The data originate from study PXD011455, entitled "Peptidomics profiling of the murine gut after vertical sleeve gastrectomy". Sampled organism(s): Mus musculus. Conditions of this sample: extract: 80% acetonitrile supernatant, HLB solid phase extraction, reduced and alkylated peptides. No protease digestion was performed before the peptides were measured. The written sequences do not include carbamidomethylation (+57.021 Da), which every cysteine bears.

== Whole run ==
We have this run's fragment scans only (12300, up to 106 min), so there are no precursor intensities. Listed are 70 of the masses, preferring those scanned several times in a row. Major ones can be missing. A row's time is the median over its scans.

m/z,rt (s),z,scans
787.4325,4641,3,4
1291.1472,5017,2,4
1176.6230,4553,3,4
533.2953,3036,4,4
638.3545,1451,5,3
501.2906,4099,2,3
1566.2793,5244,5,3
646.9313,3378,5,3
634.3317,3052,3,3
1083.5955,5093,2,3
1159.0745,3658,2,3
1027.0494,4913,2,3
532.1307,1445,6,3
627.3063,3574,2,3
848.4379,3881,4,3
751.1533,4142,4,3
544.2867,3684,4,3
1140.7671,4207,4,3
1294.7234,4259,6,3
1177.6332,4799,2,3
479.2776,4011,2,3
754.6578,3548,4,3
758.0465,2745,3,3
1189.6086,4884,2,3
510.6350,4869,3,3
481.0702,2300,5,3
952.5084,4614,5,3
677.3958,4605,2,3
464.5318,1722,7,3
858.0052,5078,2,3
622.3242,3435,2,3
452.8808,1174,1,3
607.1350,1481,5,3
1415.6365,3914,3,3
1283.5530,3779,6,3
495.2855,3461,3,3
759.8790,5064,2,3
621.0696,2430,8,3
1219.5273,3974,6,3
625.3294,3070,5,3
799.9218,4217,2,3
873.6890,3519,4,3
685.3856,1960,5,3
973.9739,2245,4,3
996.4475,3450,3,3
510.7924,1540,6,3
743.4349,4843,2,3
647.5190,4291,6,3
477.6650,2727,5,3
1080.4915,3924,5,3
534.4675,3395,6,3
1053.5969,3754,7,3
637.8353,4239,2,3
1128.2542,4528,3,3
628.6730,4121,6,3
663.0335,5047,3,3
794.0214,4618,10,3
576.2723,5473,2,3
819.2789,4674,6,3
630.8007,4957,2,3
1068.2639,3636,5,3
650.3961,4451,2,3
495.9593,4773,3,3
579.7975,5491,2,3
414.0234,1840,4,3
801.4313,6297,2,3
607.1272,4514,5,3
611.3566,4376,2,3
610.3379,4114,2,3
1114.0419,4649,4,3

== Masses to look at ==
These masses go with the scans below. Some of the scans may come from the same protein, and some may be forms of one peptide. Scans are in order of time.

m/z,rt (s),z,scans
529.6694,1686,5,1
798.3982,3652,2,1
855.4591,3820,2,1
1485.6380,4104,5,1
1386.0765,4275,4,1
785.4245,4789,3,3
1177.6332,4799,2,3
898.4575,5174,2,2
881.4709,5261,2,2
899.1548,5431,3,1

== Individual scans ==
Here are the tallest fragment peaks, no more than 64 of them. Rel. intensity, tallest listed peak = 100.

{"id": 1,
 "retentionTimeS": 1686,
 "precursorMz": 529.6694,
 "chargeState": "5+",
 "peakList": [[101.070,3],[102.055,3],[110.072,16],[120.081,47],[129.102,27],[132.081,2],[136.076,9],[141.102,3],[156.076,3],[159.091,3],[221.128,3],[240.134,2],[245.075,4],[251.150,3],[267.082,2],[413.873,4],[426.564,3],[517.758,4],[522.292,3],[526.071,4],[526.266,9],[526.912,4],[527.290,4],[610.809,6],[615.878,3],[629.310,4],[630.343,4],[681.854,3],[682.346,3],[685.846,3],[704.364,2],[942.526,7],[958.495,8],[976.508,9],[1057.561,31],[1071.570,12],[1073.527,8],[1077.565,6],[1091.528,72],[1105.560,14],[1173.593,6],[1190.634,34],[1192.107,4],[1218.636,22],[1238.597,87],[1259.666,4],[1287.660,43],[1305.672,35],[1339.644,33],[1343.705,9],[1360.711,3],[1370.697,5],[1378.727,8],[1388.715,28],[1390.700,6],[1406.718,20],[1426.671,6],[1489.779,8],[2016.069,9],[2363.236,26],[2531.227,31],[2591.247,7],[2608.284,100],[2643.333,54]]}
Labelled peaks: 517.758 = y8(2+), 1091.528 = y9, 1238.597 = y10, 1339.644 = y11, 1426.671 = y12, 2531.227 = y21, 942.526 = b8, 1071.570 = b9, 1218.636 = b10, 1305.672 = b11, 1406.718 = b12, 245.075 = y2-H2O, 1073.527 = y9-H2O, 1287.660 = b11-H2O, 1388.715 = b12-H2O, 1378.727 = a12, 526.266 = precursor-NH3(5+), 102.055 = imm E, 120.081 = imm F
Match: IARMKARDEFSTFGTRKEEKED (prob. 90%)
Protein: Calcium homeostasis endoplasmic reticulum protein (Cherp, Q8CGZ0)

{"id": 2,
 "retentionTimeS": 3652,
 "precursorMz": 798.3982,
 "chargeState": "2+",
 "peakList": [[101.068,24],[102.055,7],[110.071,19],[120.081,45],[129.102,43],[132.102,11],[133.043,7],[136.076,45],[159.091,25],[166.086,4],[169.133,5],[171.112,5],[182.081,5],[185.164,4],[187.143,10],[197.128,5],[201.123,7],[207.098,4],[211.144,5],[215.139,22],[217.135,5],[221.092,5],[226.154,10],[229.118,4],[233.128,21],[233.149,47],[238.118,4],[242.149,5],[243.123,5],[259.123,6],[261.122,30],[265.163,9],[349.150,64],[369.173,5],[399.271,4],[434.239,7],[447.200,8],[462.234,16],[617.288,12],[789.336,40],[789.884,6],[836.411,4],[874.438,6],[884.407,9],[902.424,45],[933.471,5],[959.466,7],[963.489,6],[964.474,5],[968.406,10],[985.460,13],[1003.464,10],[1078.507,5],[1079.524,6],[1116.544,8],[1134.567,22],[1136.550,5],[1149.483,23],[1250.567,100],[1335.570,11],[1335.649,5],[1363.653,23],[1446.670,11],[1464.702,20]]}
Labelled peaks: 132.102 = y1, 233.149 = y2, 1134.567 = y10, 221.092 = b2, 349.150 = b3, 462.234 = b4, 963.489 = b8, 1250.567 = b11, 1363.653 = b12, 1464.702 = b13, 215.139 = y2-H2O, 434.239 = a4, 1335.649 = a12, 789.884 = precursor-NH3(2+), 201.123 = int DL-CO, 211.144 = int LP, 226.154 = int PK, 229.118 = int DL, 242.149 = int QL, 617.288 = int PKFED, 102.055 = imm E, 120.081 = imm F, 136.076 = imm Y
Match: YGQLPKFEDGDLTL (prob. 99%)
Protein: Glutathione S-transferase P 1 (Gstp1, P19157) (or a close relative)

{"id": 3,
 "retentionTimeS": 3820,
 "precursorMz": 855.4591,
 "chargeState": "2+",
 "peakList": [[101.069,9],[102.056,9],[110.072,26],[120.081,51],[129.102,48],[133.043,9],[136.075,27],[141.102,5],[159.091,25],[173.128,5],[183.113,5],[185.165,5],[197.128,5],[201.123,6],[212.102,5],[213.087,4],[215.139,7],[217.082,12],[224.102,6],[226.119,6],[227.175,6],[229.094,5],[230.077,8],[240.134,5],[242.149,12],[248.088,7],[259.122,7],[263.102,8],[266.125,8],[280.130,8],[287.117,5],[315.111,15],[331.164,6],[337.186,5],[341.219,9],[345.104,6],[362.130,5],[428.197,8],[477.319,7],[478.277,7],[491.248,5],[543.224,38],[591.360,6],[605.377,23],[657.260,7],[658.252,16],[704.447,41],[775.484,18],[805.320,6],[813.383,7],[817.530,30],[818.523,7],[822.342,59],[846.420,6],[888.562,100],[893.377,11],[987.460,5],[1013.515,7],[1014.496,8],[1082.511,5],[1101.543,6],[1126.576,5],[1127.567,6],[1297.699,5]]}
Labelled peaks: 280.130 = y2, 822.342 = y7, 893.377 = y8, 227.175 = b2, 477.319 = b4, 605.377 = b5, 704.447 = b6, 817.530 = b7, 888.562 = b8, 263.102 = y2-NH3, 805.320 = y7-NH3, 226.119 = int APG, 230.077 = int DN, 266.125 = int HQ, 315.111 = int PGC, 341.219 = int QVL, 428.197 = int PGCL, 478.277 = int IHQV, 543.224 = int PGCLD, 101.069 = imm Q, 110.072 = imm H, 120.081 = imm F, 133.043 = imm C(cam)
Match: LLIHQVLAPGCLDNF (prob. 99%)
Protein: Glutathione S-transferase P 1 (Gstp1, P19157) (or a close relative)

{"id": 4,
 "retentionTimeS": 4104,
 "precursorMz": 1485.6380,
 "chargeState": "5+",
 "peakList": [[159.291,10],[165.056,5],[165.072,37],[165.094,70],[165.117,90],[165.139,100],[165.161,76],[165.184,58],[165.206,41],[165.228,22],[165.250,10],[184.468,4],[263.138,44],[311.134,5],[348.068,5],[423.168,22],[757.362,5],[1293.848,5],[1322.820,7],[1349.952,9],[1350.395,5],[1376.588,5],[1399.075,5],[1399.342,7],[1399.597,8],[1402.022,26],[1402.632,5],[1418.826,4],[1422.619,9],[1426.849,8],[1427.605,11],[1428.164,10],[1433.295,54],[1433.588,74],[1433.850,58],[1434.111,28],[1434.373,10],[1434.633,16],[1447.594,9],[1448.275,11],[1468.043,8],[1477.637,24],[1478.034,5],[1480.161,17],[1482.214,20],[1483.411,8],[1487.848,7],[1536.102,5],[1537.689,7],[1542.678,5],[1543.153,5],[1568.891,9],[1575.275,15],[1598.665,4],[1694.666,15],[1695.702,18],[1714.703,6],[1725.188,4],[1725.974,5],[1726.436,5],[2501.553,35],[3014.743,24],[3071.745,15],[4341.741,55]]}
Labelled peaks: nothing assigned
Match: unidentified

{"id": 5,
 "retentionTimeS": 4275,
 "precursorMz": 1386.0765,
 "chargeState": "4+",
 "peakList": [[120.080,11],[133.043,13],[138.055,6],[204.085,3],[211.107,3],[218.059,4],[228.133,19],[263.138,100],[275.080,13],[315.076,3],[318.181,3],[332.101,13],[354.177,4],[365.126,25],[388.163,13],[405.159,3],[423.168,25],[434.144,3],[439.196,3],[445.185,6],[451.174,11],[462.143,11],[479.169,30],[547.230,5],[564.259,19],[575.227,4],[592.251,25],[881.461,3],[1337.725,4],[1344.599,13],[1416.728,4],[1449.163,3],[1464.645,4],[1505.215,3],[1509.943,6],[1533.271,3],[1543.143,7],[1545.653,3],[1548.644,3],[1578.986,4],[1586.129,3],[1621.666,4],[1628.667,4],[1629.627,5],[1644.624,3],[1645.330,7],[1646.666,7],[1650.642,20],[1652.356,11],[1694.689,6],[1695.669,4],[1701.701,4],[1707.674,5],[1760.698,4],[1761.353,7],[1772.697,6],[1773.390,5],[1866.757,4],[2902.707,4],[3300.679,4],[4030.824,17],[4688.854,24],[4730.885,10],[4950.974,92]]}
Labelled peaks: nothing assigned
Match: no reliable match

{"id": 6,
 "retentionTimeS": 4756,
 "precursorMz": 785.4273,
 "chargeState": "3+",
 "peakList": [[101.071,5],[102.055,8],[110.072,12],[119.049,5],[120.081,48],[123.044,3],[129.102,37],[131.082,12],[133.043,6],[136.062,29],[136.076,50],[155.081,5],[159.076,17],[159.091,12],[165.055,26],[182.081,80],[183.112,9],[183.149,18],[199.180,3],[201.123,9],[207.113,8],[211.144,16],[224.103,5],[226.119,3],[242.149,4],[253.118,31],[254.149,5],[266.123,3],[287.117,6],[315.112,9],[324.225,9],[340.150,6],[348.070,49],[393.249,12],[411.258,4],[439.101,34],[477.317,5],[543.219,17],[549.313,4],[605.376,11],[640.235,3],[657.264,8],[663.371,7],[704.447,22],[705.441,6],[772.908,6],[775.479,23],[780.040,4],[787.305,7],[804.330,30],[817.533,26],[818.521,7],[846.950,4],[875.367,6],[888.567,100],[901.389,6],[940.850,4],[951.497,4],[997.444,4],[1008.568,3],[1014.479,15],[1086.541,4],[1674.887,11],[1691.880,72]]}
Relative to scan 3, the neutral mass is about 644.36 Da heavier. Shared peaks include that scan's b4, b5, b6, b7 and b8.
Labelled peaks: 182.081 = y1, 253.118 = y2, 340.150 = y3, 663.371 = y6, 477.317 = b4, 605.376 = b5, 704.447 = b6, 817.533 = b7, 888.567 = b8, 772.908 = b14(2+), 1691.880 = b15, 199.180 = a2, 131.082 = int SA-CO, 155.081 = int PG, 159.076 = int SA, 183.112 = int LS-H2O, 183.149 = int PL-CO, 201.123 = int LS, 211.144 = int PL, 226.119 = int APG, 266.123 = int HQ, 315.112 = int PGC, 324.225 = int PLL, 411.258 = int PLLS, 543.219 = int PGCLD, 657.264 = int PGCLDN, 101.071 = imm Q, 110.072 = imm H, 120.081 = imm F, 133.043 = imm C(cam), 136.076 = imm Y
Match: LLIHQVLAPGCLDNFPLLSAY (prob. 99%)
Protein: Glutathione S-transferase P 1 (Gstp1, P19157) (or a close relative)

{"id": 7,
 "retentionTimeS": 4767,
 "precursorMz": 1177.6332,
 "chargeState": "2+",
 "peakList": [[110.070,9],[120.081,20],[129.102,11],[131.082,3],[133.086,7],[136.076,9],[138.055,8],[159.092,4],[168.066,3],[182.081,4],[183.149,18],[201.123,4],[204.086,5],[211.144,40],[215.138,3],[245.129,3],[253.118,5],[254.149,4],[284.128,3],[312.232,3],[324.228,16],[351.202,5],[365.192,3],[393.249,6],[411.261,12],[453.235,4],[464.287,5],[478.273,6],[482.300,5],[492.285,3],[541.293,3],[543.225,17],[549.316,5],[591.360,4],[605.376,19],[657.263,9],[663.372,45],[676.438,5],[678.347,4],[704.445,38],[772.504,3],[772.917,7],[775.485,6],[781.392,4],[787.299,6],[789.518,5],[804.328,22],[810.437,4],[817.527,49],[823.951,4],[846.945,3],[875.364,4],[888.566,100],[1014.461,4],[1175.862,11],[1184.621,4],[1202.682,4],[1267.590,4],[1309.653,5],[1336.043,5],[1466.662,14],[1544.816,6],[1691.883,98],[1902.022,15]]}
The same neutral mass as scan 6, in a different charge state and at about the same time. Shared peaks include scan 6's b6, b7, b8, b14(2+), b15, y1, y2 and y6.
Labelled peaks: 182.081 = y1, 253.118 = y2, 453.235 = y4, 663.372 = y6, 810.437 = y7, 605.376 = b5, 704.445 = b6, 817.527 = b7, 888.566 = b8, 1202.682 = b11, 1544.816 = b14, 772.917 = b14(2+), 1691.883 = b15, 1902.022 = b17, 183.149 = int PL-CO, 201.123 = int LS, 211.144 = int PL, 245.129 = int FP, 324.228 = int PLL, 365.192 = int HQV, 411.261 = int PLLS, 482.300 = int PLLSA, 543.225 = int PGCLD, 657.263 = int PGCLDN, 110.070 = imm H, 120.081 = imm F, 136.076 = imm Y
Match: LLIHQVLAPGCLDNFPLLSAY (prob. 99%)
Protein: Glutathione S-transferase P 1 (Gstp1, P19157) (or a close relative)

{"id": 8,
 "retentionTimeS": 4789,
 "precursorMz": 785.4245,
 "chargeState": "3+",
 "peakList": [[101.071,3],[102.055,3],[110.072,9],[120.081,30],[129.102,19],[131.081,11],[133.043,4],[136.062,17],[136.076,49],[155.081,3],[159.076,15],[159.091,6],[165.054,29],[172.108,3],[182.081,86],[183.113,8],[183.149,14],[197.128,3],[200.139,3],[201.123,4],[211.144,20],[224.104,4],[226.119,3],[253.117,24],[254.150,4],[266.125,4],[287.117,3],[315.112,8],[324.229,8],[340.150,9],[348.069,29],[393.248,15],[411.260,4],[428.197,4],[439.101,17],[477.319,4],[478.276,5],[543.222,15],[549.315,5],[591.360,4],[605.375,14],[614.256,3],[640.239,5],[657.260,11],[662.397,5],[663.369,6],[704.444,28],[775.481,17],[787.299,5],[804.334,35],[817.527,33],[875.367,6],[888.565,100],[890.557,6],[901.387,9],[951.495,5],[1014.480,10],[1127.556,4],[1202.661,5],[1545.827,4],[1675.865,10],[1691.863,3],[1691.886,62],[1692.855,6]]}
Same neutral mass as scan 7, at another charge and at about the same time. The peaks in common include scan 7's b6, b7, b8, b11, b15, y1, y2 and y6.
Labelled peaks: 182.081 = y1, 253.117 = y2, 340.150 = y3, 663.369 = y6, 477.319 = b4, 605.375 = b5, 704.444 = b6, 817.527 = b7, 888.565 = b8, 1202.661 = b11, 1691.886 = b15, 131.081 = int SA-CO, 155.081 = int PG, 159.076 = int SA, 183.113 = int LS-H2O, 183.149 = int PL-CO, 201.123 = int LS, 211.144 = int PL, 226.119 = int APG, 266.125 = int HQ, 315.112 = int PGC, 324.229 = int PLL, 411.260 = int PLLS, 428.197 = int PGCL, 478.276 = int IHQV, 543.222 = int PGCLD, 657.260 = int PGCLDN, 101.071 = imm Q, 110.072 = imm H, 120.081 = imm F, 133.043 = imm C(cam), 136.076 = imm Y
Match: LLIHQVLAPGCLDNFPLLSAY (prob. 99%)
Protein: Glutathione S-transferase P 1 (Gstp1, P19157) (or a close relative)

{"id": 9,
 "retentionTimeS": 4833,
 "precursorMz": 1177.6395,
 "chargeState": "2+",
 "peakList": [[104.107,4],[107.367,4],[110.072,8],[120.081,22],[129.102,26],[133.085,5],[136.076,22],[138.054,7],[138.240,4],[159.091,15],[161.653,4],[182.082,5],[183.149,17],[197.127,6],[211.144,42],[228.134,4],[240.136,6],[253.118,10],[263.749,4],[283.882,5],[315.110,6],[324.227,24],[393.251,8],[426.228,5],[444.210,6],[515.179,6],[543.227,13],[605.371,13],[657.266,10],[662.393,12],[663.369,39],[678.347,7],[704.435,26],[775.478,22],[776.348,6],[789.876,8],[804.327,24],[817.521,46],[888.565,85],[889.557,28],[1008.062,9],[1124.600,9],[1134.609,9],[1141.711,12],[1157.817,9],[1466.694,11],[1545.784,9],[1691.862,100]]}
The same neutral mass as scan 6, at another charge. Shared peaks include that scan's b5, b6, b7, b8, b15, y1, y2 and y6.
Labelled peaks: 182.082 = y1, 253.118 = y2, 663.369 = y6, 1466.694 = y13, 605.371 = b5, 704.435 = b6, 817.521 = b7, 888.565 = b8, 1691.862 = b15, 1008.062 = b18(2+), 183.149 = int PL-CO, 211.144 = int PL, 228.134 = int QV, 315.110 = int PGC, 324.227 = int PLL, 657.266 = int PGCLDN, 110.072 = imm H, 120.081 = imm F, 136.076 = imm Y
Match: LLIHQVLAPGCLDNFPLLSAY (prob. 90%)
Protein: Glutathione S-transferase P 1 (Gstp1, P19157) (or a close relative)

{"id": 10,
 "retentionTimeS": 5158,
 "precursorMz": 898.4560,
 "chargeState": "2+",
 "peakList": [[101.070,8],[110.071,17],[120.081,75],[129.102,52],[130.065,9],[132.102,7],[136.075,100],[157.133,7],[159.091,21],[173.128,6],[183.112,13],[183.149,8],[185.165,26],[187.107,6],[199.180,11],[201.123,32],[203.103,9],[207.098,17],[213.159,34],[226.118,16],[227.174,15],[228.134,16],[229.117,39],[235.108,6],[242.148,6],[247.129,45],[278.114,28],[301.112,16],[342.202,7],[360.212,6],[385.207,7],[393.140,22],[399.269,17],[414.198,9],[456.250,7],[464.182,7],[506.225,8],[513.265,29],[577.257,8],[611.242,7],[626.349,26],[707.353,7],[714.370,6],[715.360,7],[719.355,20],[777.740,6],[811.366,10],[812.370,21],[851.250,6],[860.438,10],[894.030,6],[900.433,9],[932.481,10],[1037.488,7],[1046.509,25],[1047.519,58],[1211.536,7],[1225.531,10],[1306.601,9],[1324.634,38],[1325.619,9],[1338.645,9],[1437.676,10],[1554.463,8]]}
Labelled peaks: 132.102 = y1, 247.129 = y2, 360.212 = y3, 213.159 = b2, 385.207 = b4, 513.265 = b5, 626.349 = b6, 1046.509 = b10, 229.117 = y2-H2O, 342.202 = y3-H2O, 1306.601 = b12-NH3, 185.165 = a2, 301.112 = int GDQ, 393.140 = int DYN, 414.198 = int GDQI, 506.225 = int DYNL, 101.070 = imm Q, 120.081 = imm F, 136.075 = imm Y
Match: IVGDQISFADYNLLDL (prob. 99%)
Protein: Glutathione S-transferase P 1 (Gstp1, P19157) (or a close relative)

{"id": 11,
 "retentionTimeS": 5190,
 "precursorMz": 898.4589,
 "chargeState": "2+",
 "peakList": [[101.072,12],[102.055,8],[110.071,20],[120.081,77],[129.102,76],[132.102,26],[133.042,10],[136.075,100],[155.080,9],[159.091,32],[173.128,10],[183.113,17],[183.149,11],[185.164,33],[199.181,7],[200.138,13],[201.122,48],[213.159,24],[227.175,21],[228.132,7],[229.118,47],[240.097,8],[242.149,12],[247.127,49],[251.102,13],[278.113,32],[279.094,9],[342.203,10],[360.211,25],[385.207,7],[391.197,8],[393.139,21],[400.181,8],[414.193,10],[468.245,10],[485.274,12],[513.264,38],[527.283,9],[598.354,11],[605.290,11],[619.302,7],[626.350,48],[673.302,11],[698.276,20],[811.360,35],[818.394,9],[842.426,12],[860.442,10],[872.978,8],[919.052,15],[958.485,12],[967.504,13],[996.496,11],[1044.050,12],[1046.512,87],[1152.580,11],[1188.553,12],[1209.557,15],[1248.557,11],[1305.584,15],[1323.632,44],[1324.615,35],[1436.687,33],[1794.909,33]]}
The same precursor as scan 10. Recurring here: scan 10's b2, b4, b5, b6, b10, y1, y2 and y3.
Labelled peaks: 132.102 = y1, 247.127 = y2, 360.211 = y3, 213.159 = b2, 385.207 = b4, 513.264 = b5, 626.350 = b6, 860.442 = b8, 1046.512 = b10, 1209.557 = b11, 1323.632 = b12, 1436.687 = b13, 229.118 = y2-H2O, 342.203 = y3-H2O, 842.426 = b8-H2O, 1305.584 = b12-H2O, 185.164 = a2, 598.354 = a6, 173.128 = int IS-CO, 183.113 = int IS-H2O, 199.181 = int LL-CO, 200.138 = int NL-CO, 201.122 = int IS, 227.175 = int LL, 228.132 = int NL, 242.149 = int QI, 251.102 = int DY-CO, 278.113 = int YN, 279.094 = int DY, 391.197 = int YNL, 393.139 = int DYN, 400.181 = int VGDQ, 414.193 = int GDQI, 101.072 = imm Q, 120.081 = imm F, 136.075 = imm Y
Match: IVGDQISFADYNLLDL (prob. 99%)
Protein: Glutathione S-transferase P 1 (Gstp1, P19157) (or a close relative)

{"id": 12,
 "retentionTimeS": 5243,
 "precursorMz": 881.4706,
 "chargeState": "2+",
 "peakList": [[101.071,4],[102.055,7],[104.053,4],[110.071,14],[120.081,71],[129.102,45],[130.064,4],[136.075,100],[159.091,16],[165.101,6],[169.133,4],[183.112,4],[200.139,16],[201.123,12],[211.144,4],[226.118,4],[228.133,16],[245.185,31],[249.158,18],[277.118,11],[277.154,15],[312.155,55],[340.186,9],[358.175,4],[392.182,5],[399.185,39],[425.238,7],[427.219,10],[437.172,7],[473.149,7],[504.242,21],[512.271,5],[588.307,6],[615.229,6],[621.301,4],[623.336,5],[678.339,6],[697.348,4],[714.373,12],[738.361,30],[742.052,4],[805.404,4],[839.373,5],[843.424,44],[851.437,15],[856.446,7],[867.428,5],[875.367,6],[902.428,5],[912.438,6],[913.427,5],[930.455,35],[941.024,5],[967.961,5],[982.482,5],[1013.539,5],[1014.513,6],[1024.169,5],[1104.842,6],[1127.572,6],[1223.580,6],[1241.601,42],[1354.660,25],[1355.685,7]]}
Labelled peaks: 245.185 = y2, 228.133 = b2, 504.242 = b4, 714.373 = b6, 843.424 = b7, 930.455 = b8, 1241.601 = b11, 358.175 = b3-NH3, 697.348 = b6-NH3, 912.438 = b8-H2O, 913.427 = b8-NH3, 1223.580 = b11-H2O, 101.071 = a1, 200.139 = a2, 211.144 = int PL, 249.158 = int LY-CO, 277.118 = int FE, 277.154 = int LY, 312.155 = int PVD, 340.186 = int EPL, 392.182 = int DLY, 399.185 = int SPVD, 425.238 = int PVDL, 427.219 = int PLES, 623.336 = int PLESPV, 102.055 = imm E, 120.081 = imm F, 136.075 = imm Y
Match: QVFEPLESPVDLYIL (prob. 99%)
Protein: Integrin beta-4 (Itgb4, A2A863)

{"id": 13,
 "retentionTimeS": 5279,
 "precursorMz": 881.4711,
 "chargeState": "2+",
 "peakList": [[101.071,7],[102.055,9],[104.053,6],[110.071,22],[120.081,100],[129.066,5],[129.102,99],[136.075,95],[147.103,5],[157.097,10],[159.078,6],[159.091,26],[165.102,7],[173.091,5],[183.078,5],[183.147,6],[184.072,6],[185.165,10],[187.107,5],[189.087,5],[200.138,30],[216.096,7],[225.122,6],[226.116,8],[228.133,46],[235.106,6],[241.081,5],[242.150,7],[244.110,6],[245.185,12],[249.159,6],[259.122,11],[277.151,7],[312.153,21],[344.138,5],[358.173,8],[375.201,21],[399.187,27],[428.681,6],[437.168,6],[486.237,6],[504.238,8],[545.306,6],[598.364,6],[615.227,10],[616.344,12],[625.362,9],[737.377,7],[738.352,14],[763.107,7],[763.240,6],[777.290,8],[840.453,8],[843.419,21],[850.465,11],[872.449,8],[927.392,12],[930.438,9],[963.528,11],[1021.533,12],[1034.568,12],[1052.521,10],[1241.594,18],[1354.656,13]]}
Same precursor as scan 12. Shared peaks include scan 12's b2, b4, b7, b11 and y2.
Labelled peaks: 245.185 = y2, 228.133 = b2, 375.201 = b3, 504.238 = b4, 843.419 = b7, 1241.594 = b11, 358.173 = b3-NH3, 486.237 = b4-H2O, 101.071 = a1, 200.138 = a2, 872.449 = precursor-H2O(2+), 249.159 = int LY-CO, 277.151 = int LY, 312.153 = int PVD, 399.187 = int SPVD, 102.055 = imm E, 120.081 = imm F, 136.075 = imm Y
Match: QVFEPLESPVDLYIL (prob. 90%)
Protein: Integrin beta-4 (Itgb4, A2A863)

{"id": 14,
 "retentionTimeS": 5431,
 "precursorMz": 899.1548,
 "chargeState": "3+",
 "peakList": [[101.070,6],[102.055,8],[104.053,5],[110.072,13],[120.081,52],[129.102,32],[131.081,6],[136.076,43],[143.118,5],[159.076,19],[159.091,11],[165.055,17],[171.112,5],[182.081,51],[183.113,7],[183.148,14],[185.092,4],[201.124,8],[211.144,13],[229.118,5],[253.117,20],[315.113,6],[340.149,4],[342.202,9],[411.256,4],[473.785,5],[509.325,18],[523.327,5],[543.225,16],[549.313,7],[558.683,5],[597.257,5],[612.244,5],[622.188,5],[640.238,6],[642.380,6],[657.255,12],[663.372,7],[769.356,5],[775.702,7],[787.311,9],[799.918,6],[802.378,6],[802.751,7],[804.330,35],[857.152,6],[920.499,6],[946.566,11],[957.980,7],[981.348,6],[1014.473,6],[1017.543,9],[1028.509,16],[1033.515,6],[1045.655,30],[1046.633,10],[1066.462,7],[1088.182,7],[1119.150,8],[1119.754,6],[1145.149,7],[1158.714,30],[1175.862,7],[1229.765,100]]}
Compared with scan 9, the neutral mass is about 341.18 Da heavier. The peaks in common include that scan's y1, y2 and y6. Moved by the same mass: that scan's b5 to 946.566 (b8 here), b7 to 1158.714 (b10 here), b8 to 1229.765 (b11 here).
Labelled peaks: 182.081 = y1, 253.117 = y2, 340.149 = y3, 663.372 = y6, 229.118 = b2, 342.202 = b3, 946.566 = b8, 473.785 = b8(2+), 1045.655 = b9, 523.327 = b9(2+), 1158.714 = b10, 1229.765 = b11, 201.124 = a2, 131.081 = int SA-CO, 159.076 = int SA, 183.148 = int PL-CO, 211.144 = int PL, 315.113 = int PGC, 543.225 = int PGCLD, 101.070 = imm Q, 110.072 = imm H, 120.081 = imm F, 136.076 = imm Y
Match: LDLLLIHQVLAPGCLDNFPLLSAY (prob. 90%)
Protein: Glutathione S-transferase P 1 (Gstp1, P19157) (or a close relative)

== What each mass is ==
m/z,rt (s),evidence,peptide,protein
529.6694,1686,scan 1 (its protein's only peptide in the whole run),IARMKARDEFSTFGTRKEEKED,Cherp (rests on one peptide)
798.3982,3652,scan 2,YGQLPKFEDGDLTL,Gstp1 (or a close relative)
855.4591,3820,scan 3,LLIHQVLAPGCLDNF,Gstp1 (or a close relative)
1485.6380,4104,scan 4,not assigned,-
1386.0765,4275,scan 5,not assigned,-
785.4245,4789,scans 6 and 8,LLIHQVLAPGCLDNFPLLSAY,Gstp1 (or a close relative)
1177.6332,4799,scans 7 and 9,LLIHQVLAPGCLDNFPLLSAY,Gstp1 (or a close relative)
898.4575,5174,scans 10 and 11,IVGDQISFADYNLLDL,Gstp1 (or a close relative)
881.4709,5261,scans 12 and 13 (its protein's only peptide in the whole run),QVFEPLESPVDLYIL,Itgb4 (rests on one peptide)
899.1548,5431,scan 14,LDLLLIHQVLAPGCLDNFPLLSAY,Gstp1 (or a close relative)

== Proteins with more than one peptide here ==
- Scans 2, 3, 6, 7, 8, 9, 10, 11 and 14: 5 peptides of Glutathione S-transferase P 1 (Gstp1, P19157). These scans cover residues 50-63 and 144-180 of its 210 residues. Each could also come from a close relative.